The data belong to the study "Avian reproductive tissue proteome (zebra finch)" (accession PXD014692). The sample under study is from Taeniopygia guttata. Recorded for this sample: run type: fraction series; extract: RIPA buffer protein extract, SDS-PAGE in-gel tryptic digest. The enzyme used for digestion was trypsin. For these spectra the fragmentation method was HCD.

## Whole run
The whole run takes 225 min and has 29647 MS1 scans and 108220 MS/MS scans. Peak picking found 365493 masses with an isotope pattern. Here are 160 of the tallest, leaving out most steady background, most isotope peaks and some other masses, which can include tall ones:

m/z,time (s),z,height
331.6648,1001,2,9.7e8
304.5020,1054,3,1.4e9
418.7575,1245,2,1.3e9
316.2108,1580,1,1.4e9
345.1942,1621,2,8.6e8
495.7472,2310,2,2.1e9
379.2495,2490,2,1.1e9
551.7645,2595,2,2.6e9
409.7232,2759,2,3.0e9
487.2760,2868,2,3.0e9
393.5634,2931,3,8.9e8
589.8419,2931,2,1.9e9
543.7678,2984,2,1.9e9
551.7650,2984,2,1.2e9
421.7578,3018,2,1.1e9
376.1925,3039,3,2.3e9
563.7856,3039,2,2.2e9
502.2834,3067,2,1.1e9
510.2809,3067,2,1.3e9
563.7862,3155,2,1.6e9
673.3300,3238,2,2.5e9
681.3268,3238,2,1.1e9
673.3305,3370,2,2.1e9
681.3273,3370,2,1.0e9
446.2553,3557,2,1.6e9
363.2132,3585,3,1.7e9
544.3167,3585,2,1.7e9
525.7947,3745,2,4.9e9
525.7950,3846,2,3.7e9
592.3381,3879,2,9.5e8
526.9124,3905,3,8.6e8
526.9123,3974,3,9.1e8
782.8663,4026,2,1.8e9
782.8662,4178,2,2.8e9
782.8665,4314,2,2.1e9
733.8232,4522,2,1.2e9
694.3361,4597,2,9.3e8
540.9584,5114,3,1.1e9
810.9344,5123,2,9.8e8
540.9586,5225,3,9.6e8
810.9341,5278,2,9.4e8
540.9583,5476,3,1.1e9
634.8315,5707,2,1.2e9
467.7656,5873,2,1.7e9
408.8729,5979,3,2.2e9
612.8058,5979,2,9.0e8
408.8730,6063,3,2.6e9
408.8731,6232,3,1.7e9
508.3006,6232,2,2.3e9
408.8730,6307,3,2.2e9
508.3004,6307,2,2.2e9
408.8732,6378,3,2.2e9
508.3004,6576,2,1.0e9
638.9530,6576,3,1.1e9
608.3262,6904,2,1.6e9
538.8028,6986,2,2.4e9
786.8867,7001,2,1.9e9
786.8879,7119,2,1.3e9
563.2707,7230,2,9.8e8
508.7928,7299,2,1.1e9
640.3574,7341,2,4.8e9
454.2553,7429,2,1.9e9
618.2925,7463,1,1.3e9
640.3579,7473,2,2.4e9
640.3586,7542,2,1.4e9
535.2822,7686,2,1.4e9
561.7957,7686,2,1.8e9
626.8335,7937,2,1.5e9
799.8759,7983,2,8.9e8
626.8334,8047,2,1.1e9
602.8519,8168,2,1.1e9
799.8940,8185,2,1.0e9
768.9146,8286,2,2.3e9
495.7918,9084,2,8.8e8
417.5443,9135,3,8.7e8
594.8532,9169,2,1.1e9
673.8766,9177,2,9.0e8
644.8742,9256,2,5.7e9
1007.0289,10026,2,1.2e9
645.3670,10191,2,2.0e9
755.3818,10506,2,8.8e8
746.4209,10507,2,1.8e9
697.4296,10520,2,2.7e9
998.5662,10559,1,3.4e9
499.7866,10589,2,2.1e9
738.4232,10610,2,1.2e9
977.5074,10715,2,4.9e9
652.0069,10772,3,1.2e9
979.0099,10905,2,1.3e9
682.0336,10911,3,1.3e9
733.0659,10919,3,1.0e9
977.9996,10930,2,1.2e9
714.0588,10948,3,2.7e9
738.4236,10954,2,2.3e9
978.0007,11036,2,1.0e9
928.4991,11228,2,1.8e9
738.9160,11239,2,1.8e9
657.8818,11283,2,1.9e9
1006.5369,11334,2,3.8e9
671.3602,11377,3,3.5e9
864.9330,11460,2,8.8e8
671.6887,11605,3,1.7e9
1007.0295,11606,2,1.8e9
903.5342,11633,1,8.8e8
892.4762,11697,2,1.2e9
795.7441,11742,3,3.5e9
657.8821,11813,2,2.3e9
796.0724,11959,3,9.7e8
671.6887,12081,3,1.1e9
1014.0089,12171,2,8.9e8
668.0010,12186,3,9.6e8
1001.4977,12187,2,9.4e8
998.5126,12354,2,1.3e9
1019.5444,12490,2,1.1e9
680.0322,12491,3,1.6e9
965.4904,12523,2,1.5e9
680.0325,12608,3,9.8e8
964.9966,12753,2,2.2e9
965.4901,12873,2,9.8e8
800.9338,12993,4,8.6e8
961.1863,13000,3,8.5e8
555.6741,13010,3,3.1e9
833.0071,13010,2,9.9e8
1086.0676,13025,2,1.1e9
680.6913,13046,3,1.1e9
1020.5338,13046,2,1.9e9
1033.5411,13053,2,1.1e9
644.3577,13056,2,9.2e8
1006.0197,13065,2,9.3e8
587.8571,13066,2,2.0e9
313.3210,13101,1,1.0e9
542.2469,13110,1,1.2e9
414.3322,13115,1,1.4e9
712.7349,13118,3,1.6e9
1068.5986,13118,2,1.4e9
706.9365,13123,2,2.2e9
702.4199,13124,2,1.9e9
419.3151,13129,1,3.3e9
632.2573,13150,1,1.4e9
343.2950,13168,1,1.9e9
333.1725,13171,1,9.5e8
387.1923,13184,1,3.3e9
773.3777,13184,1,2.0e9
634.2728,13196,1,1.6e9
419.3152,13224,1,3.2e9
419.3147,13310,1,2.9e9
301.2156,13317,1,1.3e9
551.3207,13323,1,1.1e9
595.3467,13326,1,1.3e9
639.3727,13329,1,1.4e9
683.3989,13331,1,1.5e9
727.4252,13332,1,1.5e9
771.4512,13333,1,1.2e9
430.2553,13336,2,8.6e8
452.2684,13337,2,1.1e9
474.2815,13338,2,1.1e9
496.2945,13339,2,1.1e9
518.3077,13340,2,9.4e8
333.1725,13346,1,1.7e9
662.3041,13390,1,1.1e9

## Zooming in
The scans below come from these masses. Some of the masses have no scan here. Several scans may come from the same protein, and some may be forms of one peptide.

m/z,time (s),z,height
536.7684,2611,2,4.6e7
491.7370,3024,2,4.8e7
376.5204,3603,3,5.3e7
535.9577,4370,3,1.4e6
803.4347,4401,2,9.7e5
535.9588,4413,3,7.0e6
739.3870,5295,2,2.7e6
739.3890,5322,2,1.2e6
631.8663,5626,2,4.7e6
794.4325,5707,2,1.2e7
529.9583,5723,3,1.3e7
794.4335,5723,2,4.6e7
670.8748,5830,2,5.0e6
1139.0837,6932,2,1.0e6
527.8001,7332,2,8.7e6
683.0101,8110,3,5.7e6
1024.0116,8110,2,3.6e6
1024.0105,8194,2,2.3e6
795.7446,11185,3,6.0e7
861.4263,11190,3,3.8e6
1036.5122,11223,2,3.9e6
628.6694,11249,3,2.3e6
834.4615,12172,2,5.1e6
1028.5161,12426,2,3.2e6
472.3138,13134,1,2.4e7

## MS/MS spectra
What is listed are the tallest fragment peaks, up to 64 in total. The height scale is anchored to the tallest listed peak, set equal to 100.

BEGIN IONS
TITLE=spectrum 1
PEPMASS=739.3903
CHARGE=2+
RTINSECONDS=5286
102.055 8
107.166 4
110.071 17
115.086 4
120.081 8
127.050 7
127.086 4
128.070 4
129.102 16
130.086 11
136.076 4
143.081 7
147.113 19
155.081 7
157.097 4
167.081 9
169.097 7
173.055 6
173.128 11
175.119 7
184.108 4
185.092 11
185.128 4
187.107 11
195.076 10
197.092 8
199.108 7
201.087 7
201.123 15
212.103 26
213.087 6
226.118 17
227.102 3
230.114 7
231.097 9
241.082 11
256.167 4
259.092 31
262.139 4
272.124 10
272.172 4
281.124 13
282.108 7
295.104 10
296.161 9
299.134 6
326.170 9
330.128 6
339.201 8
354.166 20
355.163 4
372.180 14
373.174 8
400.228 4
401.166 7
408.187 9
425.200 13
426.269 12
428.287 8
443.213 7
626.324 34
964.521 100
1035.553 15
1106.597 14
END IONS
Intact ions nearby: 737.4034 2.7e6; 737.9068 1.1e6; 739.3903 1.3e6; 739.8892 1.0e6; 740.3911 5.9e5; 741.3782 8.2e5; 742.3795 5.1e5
Potential peptides:
  EELAAPQLPEQPR: highly likely
Peak annotations:
mz,ion
175.119,y1
272.172,y2
400.228,y3
626.324,y5
964.521,y8
1035.553,y9
1106.597,y10
259.092,b2
372.180,b3
443.213,b4
241.082,b2-H2O
354.166,b3-H2O
425.200,b4-H2O
102.055,a1
231.097,a2
115.086,int AA-CO
143.081,int AA
169.097,int AP
185.128,int LA
199.108,int PE-CO
226.118,int PQ
227.102,int PE
256.167,int LAA
339.201,int PQL
355.163,int PEQ

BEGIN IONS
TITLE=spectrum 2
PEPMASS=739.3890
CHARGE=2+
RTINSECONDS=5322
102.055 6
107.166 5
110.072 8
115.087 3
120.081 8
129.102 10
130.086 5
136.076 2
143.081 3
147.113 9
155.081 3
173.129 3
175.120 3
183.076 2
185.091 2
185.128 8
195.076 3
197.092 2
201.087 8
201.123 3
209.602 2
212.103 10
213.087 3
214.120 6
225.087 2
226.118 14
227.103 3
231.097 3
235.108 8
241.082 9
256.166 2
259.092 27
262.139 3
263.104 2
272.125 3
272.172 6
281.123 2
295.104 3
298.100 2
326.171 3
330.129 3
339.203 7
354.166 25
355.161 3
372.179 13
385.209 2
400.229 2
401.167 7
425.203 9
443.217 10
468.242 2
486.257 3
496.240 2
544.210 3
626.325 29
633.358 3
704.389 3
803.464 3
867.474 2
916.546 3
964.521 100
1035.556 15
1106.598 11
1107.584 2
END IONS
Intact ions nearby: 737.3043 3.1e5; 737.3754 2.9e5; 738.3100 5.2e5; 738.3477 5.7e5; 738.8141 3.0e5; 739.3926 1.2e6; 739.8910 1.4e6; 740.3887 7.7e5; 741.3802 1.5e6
Same precursor as scan 1. The peaks in common include scan 1's b4, y1, y2, y3, y5, y8, y9 and y10.
Potential peptides:
  EELAAPQLPEQPR: almost certain
Peak annotations:
mz,ion
175.120,y1
272.172,y2
400.229,y3
626.325,y5
867.474,y7
964.521,y8
1035.556,y9
1106.598,y10
259.092,b2
372.179,b3
443.217,b4
241.082,b2-H2O
354.166,b3-H2O
425.203,b4-H2O
496.240,b5-H2O
102.055,a1
231.097,a2
115.087,int AA-CO
143.081,int AA
185.128,int LA
226.118,int PQ
227.103,int PE
256.166,int LAA
339.203,int PQL
355.161,int PEQ
385.209,int ELAA
468.242,int QLPE

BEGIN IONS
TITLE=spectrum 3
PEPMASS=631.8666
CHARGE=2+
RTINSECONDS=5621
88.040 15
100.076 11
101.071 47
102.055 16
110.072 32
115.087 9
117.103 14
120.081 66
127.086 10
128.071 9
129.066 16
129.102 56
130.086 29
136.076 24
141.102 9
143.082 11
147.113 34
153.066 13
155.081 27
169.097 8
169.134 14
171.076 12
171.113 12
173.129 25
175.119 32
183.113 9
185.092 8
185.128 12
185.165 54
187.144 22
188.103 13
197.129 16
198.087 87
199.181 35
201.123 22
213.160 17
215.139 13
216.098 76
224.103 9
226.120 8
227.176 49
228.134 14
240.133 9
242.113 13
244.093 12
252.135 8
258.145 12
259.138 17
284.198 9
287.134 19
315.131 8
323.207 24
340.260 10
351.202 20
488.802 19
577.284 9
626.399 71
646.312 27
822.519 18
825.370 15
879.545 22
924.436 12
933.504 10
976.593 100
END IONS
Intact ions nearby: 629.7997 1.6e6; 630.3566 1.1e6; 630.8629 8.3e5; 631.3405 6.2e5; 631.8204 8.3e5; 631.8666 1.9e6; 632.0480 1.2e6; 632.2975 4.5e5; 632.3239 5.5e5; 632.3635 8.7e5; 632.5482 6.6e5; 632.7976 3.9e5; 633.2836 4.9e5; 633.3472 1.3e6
Potential peptides:
  GSAAPGPVPAGLIR: highly likely
Peak annotations:
mz,ion
175.119,y1
626.399,y6
822.519,y8
879.545,y9
976.593,y10
488.802,y10 2+
216.098,b3
287.134,b4
198.087,b3-H2O
188.103,a3
259.138,a4
226.120,int APG
240.133,int AAP
252.135,int PGP
284.198,int GLI
351.202,int PGPV

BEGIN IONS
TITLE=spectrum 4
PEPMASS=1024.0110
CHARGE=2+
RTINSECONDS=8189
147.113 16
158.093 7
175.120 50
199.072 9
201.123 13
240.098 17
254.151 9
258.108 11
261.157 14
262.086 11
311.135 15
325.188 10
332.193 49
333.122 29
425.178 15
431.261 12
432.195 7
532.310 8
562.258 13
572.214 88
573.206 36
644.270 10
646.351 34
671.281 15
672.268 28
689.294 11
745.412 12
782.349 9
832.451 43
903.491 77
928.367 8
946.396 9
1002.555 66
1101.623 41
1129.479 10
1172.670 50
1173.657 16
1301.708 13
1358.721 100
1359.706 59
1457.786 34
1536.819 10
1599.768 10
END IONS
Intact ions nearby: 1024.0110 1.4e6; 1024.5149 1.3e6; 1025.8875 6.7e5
Potential peptides:
  EQANM[Oxidation]VGEAVVASVNTVANK: almost certain
Peak annotations:
mz,ion
147.113,y1
261.157,y2
332.193,y3
431.261,y4
532.310,y5
646.351,y6
745.412,y7
832.451,y8
903.491,y9
1002.555,y10
1101.623,y11
1172.670,y12
1301.708,y13
1358.721,y14
1457.786,y15
258.108,b2
689.294,b6
946.396,b9
240.098,b2-H2O
311.135,b3-H2O
425.178,b4-H2O
572.214,b5-H2O
573.206,b5-NH3
671.281,b6-H2O
672.268,b6-NH3
201.123,int TV
262.086,int NM[Oxidation]
333.122,int ANM[Oxidation]

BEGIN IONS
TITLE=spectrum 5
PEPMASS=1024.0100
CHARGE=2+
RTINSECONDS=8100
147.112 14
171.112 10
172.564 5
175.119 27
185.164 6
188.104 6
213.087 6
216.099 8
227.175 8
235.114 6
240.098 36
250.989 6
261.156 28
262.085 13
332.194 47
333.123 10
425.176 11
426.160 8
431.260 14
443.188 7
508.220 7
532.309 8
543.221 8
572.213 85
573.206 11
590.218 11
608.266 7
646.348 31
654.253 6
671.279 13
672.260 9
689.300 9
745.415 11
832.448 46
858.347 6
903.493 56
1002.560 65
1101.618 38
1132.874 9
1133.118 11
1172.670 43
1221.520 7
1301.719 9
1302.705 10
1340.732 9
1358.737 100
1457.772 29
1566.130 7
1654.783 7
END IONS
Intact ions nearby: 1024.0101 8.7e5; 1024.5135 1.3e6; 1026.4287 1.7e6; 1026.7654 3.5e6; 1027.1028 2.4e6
The same precursor as scan 4. Recurring here: scan 4's y8, y9, y10, y11, y12, y13, y14 and y15.
Potential peptides:
  EQANM[Oxidation]VGEAVVASVNTVANK: almost certain
Peak annotations:
mz,ion
147.112,y1
261.156,y2
332.194,y3
431.260,y4
532.309,y5
646.348,y6
745.415,y7
832.448,y8
903.493,y9
1002.560,y10
1101.618,y11
1172.670,y12
1301.719,y13
1358.737,y14
1457.772,y15
443.188,b4
590.218,b5
689.300,b6
1340.732,y14-H2O
240.098,b2-H2O
425.176,b4-H2O
426.160,b4-NH3
572.213,b5-H2O
573.206,b5-NH3
671.279,b6-H2O
672.260,b6-NH3
858.347,b8-NH3
171.112,int AV
188.104,int NT-CO
216.099,int NT
262.085,int NM[Oxidation]
333.123,int ANM[Oxidation]

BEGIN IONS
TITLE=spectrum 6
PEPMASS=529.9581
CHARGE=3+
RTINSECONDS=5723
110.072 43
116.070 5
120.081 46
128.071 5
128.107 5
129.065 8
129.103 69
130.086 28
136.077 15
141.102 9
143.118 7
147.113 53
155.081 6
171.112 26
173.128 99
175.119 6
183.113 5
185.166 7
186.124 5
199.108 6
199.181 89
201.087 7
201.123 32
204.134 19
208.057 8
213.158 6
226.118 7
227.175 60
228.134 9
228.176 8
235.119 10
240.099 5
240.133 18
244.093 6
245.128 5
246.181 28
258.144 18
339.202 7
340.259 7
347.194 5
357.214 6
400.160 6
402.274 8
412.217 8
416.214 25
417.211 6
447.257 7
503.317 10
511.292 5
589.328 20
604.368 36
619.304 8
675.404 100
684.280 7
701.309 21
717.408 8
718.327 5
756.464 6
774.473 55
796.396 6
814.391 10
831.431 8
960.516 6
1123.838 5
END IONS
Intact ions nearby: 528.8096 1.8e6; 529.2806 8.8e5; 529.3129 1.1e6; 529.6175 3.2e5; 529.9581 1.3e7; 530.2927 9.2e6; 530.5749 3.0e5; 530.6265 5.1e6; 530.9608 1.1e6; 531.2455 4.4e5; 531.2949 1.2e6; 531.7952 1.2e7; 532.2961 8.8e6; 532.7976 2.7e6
Potential peptides:
  TVEGAENIVATTGVVK: almost certain
Peak annotations:
mz,ion
147.113,y1
246.181,y2
173.128,y3 2+
402.274,y4
503.317,y5
604.368,y6
675.404,y7
774.473,y8
201.123,b2
701.309,b7
814.391,b8
129.103,y1-H2O
130.086,y1-NH3
756.464,y8-H2O
183.113,b2-H2O
684.280,b7-NH3
129.065,int GA
143.118,int VA-CO
171.112,int VA
185.166,int IV-CO
201.087,int AE
213.158,int IV
228.134,int NI
240.133,int TGV-H2O
244.093,int EN
258.144,int TGV
357.214,int TGVV

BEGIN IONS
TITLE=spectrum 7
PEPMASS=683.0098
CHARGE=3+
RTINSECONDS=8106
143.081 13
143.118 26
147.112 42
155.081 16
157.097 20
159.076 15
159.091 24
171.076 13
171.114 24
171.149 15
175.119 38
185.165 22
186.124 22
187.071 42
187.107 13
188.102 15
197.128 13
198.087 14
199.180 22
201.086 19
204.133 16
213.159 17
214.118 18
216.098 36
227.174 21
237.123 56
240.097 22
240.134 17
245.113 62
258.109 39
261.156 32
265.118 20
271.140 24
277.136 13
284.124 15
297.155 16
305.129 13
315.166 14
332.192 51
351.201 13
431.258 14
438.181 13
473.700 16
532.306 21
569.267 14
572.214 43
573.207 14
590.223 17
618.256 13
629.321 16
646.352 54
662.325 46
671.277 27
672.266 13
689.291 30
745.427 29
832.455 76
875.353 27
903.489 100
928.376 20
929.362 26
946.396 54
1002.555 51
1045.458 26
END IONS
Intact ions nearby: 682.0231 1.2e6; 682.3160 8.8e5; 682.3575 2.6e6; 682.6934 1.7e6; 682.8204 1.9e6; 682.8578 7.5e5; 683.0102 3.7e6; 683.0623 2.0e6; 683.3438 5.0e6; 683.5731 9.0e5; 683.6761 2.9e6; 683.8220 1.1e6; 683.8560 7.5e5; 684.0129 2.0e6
The same neutral mass as scan 4, at another charge. The peaks in common include scan 4's y3, y4, y5, y6, y7, y8, y9 and y10.
Potential peptides:
  EQANM[Oxidation]VGEAVVASVNTVANK: almost certain
Peak annotations:
mz,ion
147.112,y1
261.156,y2
332.192,y3
431.258,y4
532.306,y5
646.352,y6
745.427,y7
832.455,y8
903.489,y9
1002.555,y10
258.109,b2
590.223,b5
689.291,b6
875.353,b8
946.396,b9
1045.458,b10
315.166,y3-NH3
629.321,y6-NH3
240.097,b2-H2O
572.214,b5-H2O
671.277,b6-H2O
672.266,b6-NH3
928.376,b9-H2O
929.362,b9-NH3
143.118,int AV-CO
157.097,int VG
159.076,int AS
171.114,int AV
186.124,int VN-CO
187.071,int GE
187.107,int SV
188.102,int NT-CO
198.087,int NT-H2O
201.086,int EA
214.118,int VN
216.098,int NT

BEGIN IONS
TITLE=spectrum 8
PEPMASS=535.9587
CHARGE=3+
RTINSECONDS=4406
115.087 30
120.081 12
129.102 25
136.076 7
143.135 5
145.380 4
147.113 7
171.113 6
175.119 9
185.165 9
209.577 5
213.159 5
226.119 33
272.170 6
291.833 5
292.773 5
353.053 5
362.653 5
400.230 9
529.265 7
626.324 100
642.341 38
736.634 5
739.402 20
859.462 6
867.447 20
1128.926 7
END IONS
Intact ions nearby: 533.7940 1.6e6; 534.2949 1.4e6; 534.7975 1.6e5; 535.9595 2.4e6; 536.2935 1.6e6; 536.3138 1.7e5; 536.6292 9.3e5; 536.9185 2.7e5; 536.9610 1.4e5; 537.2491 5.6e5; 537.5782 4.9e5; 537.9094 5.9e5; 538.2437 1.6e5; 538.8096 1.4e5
Compared with scan 1, this peptide measures about 128.09 Da heavier. The peaks in common include that scan's y1, y2, y3 and y5.
Potential peptides:
  KEELAAPQLPEQPR: almost certain
Peak annotations:
mz,ion
175.119,y1
272.170,y2
400.230,y3
529.265,y4
626.324,y5
642.341,b6
739.402,b7
867.447,b8
226.119,int PQ

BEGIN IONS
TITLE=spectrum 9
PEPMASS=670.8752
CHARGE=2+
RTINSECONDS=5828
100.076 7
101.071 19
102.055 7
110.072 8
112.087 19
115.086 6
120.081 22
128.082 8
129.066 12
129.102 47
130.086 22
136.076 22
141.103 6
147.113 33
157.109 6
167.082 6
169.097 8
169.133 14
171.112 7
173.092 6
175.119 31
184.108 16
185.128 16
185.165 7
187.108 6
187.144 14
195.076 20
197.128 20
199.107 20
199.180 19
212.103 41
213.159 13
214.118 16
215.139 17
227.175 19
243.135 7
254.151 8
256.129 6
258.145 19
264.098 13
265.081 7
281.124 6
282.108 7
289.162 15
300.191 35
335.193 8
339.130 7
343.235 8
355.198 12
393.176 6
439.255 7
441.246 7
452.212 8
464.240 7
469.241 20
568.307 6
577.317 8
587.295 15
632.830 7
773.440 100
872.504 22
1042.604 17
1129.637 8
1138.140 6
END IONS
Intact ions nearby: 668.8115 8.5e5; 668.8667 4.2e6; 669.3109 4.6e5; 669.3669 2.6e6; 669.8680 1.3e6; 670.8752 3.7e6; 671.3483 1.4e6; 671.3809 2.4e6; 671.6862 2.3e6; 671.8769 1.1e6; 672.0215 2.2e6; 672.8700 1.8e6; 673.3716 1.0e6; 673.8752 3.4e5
Potential peptides:
  NPSGLVPVLETSK: almost certain
Peak annotations:
mz,ion
147.113,y1
335.193,y3
464.240,y4
577.317,y5
773.440,y7
872.504,y8
1042.604,y10
1129.637,y11
212.103,b2
469.241,b5
568.307,b6
129.102,y1-H2O
130.086,y1-NH3
195.076,b2-NH3
281.124,b3-H2O
282.108,b3-NH3
339.130,b4-NH3
452.212,b5-NH3
184.108,a2
441.246,a5
258.145,int SGL
355.198,int PSGL
439.255,int PVLE
102.055,imm E

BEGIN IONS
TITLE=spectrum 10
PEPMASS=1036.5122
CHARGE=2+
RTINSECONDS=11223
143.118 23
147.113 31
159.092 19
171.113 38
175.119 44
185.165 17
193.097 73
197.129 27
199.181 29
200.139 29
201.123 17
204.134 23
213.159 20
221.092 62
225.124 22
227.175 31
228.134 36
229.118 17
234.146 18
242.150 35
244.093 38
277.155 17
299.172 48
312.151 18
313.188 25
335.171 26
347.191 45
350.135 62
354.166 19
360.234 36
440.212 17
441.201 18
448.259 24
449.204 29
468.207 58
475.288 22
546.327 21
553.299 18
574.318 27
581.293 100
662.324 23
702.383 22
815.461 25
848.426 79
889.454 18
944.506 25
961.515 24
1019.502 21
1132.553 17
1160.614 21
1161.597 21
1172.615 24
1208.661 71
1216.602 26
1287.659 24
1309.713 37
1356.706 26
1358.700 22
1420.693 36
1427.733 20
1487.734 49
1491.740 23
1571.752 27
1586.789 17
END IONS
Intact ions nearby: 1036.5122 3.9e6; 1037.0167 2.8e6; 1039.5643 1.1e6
Potential peptides:
  [Gln->pyro-Glu]-QLENLATM[Oxidation]DLELQNIAEK: almost certain
Peak annotations:
mz,ion
147.113,y1
347.191,y3
574.318,y5
702.383,y6
815.461,y7
944.506,y8
1172.615,y10
1420.693,y12
1491.740,y13
225.124,b2
354.166,b3
468.207,b4
581.293,b5
1356.706,y12-CH4SO
1427.733,y13-CH4SO
1586.789,y14-H2O
197.129,a2
440.212,a4
553.299,a5
299.172,int NLA

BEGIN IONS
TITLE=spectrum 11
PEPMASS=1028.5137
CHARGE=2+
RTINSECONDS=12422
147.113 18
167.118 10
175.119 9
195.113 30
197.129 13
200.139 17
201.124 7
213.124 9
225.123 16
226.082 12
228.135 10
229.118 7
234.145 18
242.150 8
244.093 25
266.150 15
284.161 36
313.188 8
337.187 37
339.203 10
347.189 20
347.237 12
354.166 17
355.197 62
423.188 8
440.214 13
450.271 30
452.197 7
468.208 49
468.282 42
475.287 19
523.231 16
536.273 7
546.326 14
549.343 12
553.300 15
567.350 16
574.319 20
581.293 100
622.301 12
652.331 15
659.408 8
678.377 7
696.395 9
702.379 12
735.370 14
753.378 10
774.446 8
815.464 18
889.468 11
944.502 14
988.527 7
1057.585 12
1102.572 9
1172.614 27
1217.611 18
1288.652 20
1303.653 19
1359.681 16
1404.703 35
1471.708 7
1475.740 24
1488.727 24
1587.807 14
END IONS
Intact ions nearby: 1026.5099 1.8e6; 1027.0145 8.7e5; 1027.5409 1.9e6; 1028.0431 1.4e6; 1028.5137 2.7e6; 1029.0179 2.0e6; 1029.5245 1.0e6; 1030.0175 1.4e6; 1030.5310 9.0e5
Against scan 10, the neutral mass is about 16.00 Da lighter. Recurring here: scan 10's b5, y1, y3, y5, y6, y7, y8 and y10. Moved by the same mass: scan 10's y12 to 1404.703, y13 to 1475.740.
Potential peptides:
  [Gln->pyro-Glu]-QLENLATMDLELQNIAEK: almost certain
Peak annotations:
mz,ion
147.113,y1
347.189,y3
574.319,y5
702.379,y6
815.464,y7
944.502,y8
1057.585,y9
1172.614,y10
1303.653,y11
1404.703,y12
1475.740,y13
225.123,b2
354.166,b3
468.208,b4
581.293,b5
652.331,b6
753.378,b7
735.370,b7-H2O
197.129,a2
440.214,a4
553.300,a5

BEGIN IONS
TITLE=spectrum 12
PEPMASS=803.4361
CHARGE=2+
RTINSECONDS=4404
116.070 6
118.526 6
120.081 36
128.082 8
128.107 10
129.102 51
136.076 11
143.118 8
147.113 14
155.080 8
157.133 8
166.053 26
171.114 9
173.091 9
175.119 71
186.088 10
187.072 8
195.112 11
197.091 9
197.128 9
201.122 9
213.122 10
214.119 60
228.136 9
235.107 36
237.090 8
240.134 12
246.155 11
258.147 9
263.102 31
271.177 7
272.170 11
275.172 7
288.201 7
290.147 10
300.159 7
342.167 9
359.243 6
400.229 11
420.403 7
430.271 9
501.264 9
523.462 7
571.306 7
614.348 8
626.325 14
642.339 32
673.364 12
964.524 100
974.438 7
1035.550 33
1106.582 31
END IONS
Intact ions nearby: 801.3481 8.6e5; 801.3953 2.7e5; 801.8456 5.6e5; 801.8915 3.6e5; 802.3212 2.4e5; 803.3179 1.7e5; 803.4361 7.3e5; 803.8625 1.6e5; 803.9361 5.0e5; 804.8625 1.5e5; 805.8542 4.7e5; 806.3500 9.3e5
Same neutral mass as scan 8, at another charge and at about the same time. The peaks in common include that scan's b6, y1, y2, y3 and y5.
Potential peptides:
  KEELAAPQLPEQPR: almost certain
Peak annotations:
mz,ion
175.119,y1
272.170,y2
400.229,y3
626.325,y5
964.524,y8
1035.550,y9
1106.582,y10
258.147,b2
571.306,b5
642.339,b6
240.134,b2-H2O
614.348,a6

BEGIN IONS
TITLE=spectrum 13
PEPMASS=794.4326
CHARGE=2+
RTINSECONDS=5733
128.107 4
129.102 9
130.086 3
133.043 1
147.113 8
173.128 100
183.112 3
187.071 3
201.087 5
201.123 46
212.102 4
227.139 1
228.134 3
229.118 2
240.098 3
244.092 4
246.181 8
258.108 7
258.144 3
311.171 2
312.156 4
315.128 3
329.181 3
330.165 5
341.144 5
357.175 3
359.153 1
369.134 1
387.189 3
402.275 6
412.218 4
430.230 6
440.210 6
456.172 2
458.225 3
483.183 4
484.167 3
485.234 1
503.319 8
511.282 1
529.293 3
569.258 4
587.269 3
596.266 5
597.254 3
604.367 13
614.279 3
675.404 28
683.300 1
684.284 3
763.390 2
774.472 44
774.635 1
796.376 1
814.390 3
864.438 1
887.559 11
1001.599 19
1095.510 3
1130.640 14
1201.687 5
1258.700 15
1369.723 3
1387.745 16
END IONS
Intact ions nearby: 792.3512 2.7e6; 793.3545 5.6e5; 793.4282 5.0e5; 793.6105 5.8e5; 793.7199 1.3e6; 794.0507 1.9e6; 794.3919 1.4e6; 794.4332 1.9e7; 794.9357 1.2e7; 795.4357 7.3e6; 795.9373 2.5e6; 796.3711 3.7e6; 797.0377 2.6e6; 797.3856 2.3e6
Same neutral mass as scan 6, at another charge and at about the same time. Recurring here: that scan's b8, y1, y2, y4, y5, y6, y7 and y8.
Potential peptides:
  TVEGAENIVATTGVVK: almost certain
Peak annotations:
mz,ion
147.113,y1
246.181,y2
402.275,y4
503.319,y5
604.367,y6
675.404,y7
774.472,y8
887.559,y9
1001.599,y10
1130.640,y11
1201.687,y12
1258.700,y13
1387.745,y14
201.123,b2
330.165,b3
387.189,b4
458.225,b5
587.269,b6
814.390,b8
129.102,y1-H2O
130.086,y1-NH3
1369.723,y14-H2O
183.112,b2-H2O
312.156,b3-H2O
440.210,b5-H2O
569.258,b6-H2O
683.300,b7-H2O
684.284,b7-NH3
173.128,a2
430.230,a5
187.071,int EG
201.087,int AE
228.134,int NI
229.118,int VE
240.098,int EGA-H2O
244.092,int EN
258.108,int EGA
258.144,int TGV
315.128,int AEN
357.175,int ENI

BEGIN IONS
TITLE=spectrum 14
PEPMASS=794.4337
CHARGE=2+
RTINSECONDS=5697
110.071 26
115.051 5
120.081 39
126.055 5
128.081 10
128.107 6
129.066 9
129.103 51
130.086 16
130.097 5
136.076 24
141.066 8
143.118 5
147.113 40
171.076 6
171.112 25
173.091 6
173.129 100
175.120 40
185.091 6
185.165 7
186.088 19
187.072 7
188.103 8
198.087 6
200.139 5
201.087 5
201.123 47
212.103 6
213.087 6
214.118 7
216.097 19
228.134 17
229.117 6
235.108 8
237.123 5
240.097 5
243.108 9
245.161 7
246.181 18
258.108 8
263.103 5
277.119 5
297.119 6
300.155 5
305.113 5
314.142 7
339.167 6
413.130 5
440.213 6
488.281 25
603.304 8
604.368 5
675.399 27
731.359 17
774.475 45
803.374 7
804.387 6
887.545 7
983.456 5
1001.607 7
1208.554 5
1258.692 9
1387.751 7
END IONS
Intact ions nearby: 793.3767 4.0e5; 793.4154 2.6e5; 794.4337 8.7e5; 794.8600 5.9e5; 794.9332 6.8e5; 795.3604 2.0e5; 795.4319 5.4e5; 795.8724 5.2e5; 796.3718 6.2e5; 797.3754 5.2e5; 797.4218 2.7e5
Same neutral mass as scan 6, at another charge and at about the same time. Recurring here: scan 6's b2, y1, y2, y6, y7 and y8.
Potential peptides:
  TVEGAENIVATTGVVK: almost certain
Peak annotations:
mz,ion
147.113,y1
246.181,y2
604.368,y6
675.399,y7
774.475,y8
887.545,y9
1001.607,y10
1258.692,y13
1387.751,y14
201.123,b2
129.103,y1-H2O
130.086,y1-NH3
440.213,b5-H2O
173.129,a2
240.097,int EGA-H2O
258.108,int EGA

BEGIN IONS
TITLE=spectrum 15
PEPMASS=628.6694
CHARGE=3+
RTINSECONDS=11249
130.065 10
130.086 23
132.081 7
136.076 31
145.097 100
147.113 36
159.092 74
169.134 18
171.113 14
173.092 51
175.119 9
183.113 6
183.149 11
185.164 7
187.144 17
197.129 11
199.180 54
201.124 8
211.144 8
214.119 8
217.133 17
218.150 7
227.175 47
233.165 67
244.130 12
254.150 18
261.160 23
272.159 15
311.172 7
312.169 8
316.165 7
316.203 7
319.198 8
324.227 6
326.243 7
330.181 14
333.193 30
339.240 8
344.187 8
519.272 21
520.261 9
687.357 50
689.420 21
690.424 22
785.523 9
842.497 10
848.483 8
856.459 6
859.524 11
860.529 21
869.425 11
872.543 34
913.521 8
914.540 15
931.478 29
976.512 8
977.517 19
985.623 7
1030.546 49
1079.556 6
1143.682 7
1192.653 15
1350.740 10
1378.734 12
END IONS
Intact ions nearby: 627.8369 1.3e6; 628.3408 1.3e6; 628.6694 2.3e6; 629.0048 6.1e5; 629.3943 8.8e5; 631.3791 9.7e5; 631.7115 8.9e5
Potential peptides:
  TAAAYRPFYPLLWWK with an M+1 precursor: more likely than not
Peak annotations:
mz,ion
147.113,y1
333.193,y2
519.272,y3
842.497,y6
173.092,b2
244.130,b3
130.086,y1-NH3
316.165,y2-NH3
145.097,a2
214.119,int AAA
324.227,int PLL
136.076,imm Y
159.092,imm W

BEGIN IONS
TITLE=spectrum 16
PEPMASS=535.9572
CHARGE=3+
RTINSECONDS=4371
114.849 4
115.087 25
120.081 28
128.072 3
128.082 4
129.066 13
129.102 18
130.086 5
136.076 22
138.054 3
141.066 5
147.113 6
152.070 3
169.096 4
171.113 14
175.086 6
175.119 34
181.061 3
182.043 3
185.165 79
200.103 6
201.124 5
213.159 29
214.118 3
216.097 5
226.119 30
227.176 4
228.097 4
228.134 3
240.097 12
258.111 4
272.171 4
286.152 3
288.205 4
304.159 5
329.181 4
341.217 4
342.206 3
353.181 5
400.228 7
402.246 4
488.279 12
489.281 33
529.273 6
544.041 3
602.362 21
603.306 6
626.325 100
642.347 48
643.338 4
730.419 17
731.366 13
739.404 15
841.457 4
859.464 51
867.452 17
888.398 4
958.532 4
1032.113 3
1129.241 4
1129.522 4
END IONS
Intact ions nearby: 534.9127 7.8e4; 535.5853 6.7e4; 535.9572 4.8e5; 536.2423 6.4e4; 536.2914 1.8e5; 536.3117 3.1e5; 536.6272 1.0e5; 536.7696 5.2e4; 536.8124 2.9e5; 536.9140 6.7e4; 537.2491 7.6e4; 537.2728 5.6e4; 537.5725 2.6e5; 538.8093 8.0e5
The same precursor as scan 8. Shared peaks include that scan's b6, b7, b8, y1, y2, y3, y4 and y5.
Potential peptides:
  KEELAAPQLPEQPR: almost certain
Peak annotations:
mz,ion
175.119,y1
272.171,y2
400.228,y3
529.273,y4
626.325,y5
642.347,b6
739.404,b7
867.452,b8
Probable co-eluting peptide: LVEQLSNLR, 2+, precursor 536.31. Ions: b2 213.159, y2 288.205, y3 402.246, y4 489.281, y5 602.362, y6 730.419, y7 859.464, y8 958.532

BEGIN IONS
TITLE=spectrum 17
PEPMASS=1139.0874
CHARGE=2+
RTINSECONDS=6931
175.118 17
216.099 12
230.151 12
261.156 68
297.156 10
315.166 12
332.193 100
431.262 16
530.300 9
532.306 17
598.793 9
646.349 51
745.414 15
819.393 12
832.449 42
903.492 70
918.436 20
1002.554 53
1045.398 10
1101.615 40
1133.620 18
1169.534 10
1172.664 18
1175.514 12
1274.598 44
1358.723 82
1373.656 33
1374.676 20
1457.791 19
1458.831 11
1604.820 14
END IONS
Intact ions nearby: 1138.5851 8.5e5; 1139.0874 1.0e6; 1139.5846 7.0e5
Potential peptides:
  TKEQANM[Oxidation]VGEAVVASVNTVANK with an M+1 precursor: almost certain
Peak annotations:
mz,ion
261.156,y2
332.193,y3
431.262,y4
532.306,y5
646.349,y6
745.414,y7
832.449,y8
903.492,y9
1002.554,y10
1101.615,y11
1172.664,y12
1358.723,y14
1457.791,y15
1604.820,y16
230.151,b2
918.436,b8
1175.514,b11
1274.598,b12
1373.656,b13
315.166,y3-NH3

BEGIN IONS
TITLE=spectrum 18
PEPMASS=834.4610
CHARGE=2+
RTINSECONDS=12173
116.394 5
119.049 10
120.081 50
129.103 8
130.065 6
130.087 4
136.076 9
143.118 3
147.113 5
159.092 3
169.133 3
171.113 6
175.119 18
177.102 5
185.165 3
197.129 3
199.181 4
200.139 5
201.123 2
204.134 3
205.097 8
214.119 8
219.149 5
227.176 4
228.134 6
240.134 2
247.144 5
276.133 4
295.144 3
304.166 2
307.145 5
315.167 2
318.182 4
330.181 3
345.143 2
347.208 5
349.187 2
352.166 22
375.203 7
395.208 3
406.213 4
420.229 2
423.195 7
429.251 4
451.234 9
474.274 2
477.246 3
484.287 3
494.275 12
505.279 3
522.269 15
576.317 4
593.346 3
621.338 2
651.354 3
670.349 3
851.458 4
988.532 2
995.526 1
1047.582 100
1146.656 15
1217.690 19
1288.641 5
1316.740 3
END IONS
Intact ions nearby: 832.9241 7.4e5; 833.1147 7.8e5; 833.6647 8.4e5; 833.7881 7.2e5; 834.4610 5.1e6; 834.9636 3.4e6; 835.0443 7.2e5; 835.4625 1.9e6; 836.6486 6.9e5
Potential peptides:
  GFFVAVPVTVTFLDR: almost certain
Peak annotations:
mz,ion
175.119,y1
651.354,y5
851.458,y7
1047.582,y9
1146.656,y10
1217.690,y11
1316.740,y12
205.097,b2
352.166,b3
451.234,b4
522.269,b5
621.338,b6
177.102,a2
494.275,a5
593.346,a6
143.118,int VA-CO
169.133,int VP-CO
171.113,int VA
197.129,int VP
201.123,int VT
219.149,int FV-CO
247.144,int FV
295.144,int FF
318.182,int FVA
120.081,imm F

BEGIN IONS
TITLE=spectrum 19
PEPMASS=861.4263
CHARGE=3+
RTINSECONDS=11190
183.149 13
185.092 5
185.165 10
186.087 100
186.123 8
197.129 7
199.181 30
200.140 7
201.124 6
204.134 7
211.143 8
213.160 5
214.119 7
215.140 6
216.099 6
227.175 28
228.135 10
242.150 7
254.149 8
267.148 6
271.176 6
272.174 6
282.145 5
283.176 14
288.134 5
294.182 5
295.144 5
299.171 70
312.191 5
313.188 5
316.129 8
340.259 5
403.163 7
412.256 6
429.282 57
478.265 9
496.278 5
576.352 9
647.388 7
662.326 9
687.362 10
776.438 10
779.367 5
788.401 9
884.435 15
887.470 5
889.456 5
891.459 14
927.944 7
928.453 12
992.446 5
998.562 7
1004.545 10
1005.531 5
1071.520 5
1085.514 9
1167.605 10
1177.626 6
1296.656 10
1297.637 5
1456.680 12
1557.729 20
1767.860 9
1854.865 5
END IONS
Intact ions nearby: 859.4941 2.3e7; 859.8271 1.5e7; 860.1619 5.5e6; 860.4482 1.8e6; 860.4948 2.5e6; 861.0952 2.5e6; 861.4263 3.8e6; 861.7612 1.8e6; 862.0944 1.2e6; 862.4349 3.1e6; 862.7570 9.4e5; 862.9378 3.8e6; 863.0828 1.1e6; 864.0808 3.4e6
Potential peptides:
  GQLIWESPITC[Carbamidomethyl]EYLDEAFPGKK with an M+1 precursor: almost certain
Peak annotations:
mz,ion
429.282,y4
576.352,y5
647.388,y6
776.438,y7
891.459,y8
1004.545,y9
1167.605,y10
1296.656,y11
1456.680,y12
1557.729,y13
779.367,y13 2+
1767.860,y15
884.435,y15 2+
927.944,y16 2+
1085.514,y18 2+
186.087,b2
299.171,b3
412.256,b4
282.145,b3-NH3
271.176,a3
183.149,int PI-CO
185.092,int SP
186.123,int GK
197.129,int IT-H2O
199.181,int LI-CO
211.143,int PI
215.140,int IT
227.175,int LI
242.150,int QL
283.176,int PGK
288.134,int WE-CO
294.182,int PIT-H2O
312.191,int PIT
316.129,int WE
403.163,int WES
928.453,y16 2+ isotope

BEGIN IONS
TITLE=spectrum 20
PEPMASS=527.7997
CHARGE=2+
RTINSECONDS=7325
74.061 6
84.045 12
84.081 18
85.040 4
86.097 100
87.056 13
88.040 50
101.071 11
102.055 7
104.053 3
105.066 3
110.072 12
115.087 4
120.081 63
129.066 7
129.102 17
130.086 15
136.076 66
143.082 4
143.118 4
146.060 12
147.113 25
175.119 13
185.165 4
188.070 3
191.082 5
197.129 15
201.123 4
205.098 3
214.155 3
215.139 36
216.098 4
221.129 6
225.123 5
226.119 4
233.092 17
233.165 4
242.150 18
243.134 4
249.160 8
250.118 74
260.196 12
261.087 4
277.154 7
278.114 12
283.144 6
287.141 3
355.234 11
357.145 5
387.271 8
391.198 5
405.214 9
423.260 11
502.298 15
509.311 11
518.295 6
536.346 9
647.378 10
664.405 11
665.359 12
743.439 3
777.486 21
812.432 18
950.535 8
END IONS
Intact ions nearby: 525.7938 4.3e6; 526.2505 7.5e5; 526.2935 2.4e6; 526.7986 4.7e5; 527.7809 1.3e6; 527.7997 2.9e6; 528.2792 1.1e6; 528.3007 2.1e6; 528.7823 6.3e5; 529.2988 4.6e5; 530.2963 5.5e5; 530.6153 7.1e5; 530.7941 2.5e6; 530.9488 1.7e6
Potential peptides:
  NYLQLYLK: almost certain
Peak annotations:
mz,ion
147.113,y1
260.196,y2
423.260,y3
536.346,y4
664.405,y5
777.486,y6
278.114,b2
391.198,b3
129.102,y1-H2O
130.086,y1-NH3
647.378,y5-NH3
261.087,b2-NH3
87.056,a1
250.118,a2
214.155,int LQ-CO
242.150,int LQ
249.160,int YL-CO
277.154,int YL
355.234,int LQL
405.214,int YLQ
518.295,int YLQL
84.045,imm Q-NH3
84.081,imm K-NH3
86.097,imm L/I
101.071,imm Q
136.076,imm Y

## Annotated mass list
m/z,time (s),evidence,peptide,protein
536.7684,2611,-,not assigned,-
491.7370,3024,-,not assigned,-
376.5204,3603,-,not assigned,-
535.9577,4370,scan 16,KEELAAPQLPEQPR,SNCG
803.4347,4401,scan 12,KEELAAPQLPEQPR,SNCG
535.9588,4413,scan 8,KEELAAPQLPEQPR,SNCG
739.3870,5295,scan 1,EELAAPQLPEQPR,SNCG
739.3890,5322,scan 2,EELAAPQLPEQPR,SNCG
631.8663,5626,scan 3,GSAAPGPVPAGLIR,Glutathione S-transferase omega (H0ZJJ3)
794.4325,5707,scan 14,TVEGAENIVATTGVVK,SNCG
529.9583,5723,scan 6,TVEGAENIVATTGVVK,SNCG
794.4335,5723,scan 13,TVEGAENIVATTGVVK,SNCG
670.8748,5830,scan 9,NPSGLVPVLETSK,Glutathione S-transferase omega (H0ZJJ3)
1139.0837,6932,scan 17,TKEQANM[Oxidation]VGEAVVASVNTVANK with an M+1 precursor,SNCG
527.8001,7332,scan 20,NYLQLYLK,Glutathione S-transferase omega (H0ZJJ3)
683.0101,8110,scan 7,EQANM[Oxidation]VGEAVVASVNTVANK,SNCG
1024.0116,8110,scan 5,EQANM[Oxidation]VGEAVVASVNTVANK,SNCG
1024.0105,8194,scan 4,EQANM[Oxidation]VGEAVVASVNTVANK,SNCG
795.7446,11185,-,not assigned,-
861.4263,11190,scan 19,GQLIWESPITC[Carbamidomethyl]EYLDEAFPGKK with an M+1 precursor,Glutathione S-transferase omega (H0ZJJ3)
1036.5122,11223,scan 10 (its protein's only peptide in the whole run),[Gln->pyro-Glu]-QLENLATM[Oxidation]DLELQNIAEK,CHGB (rests on one peptide)
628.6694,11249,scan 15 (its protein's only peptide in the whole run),TAAAYRPFYPLLWWK with an M+1 precursor (uncertain),"CHGB, if the peptide is right (rests on one peptide)"
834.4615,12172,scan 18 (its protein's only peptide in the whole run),GFFVAVPVTVTFLDR,DOCK4 (rests on one peptide)
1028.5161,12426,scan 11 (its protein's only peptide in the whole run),[Gln->pyro-Glu]-QLENLATMDLELQNIAEK,CHGB (rests on one peptide)
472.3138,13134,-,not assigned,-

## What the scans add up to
- Scans 1, 2, 4, 5, 6, 7, 8, 12, 13, 14, 16 and 17: 5 peptides of Gamma-synuclein (SNCG, H0Z5R0). These scans cover residues 59-110 of its 180 residues.
- Scans 3, 9, 19 and 20: 4 peptides of Glutathione S-transferase omega (LOC100228612, H0ZJJ3). These scans cover residues 12-25, 67-101 and 225-232 of its 242 residues.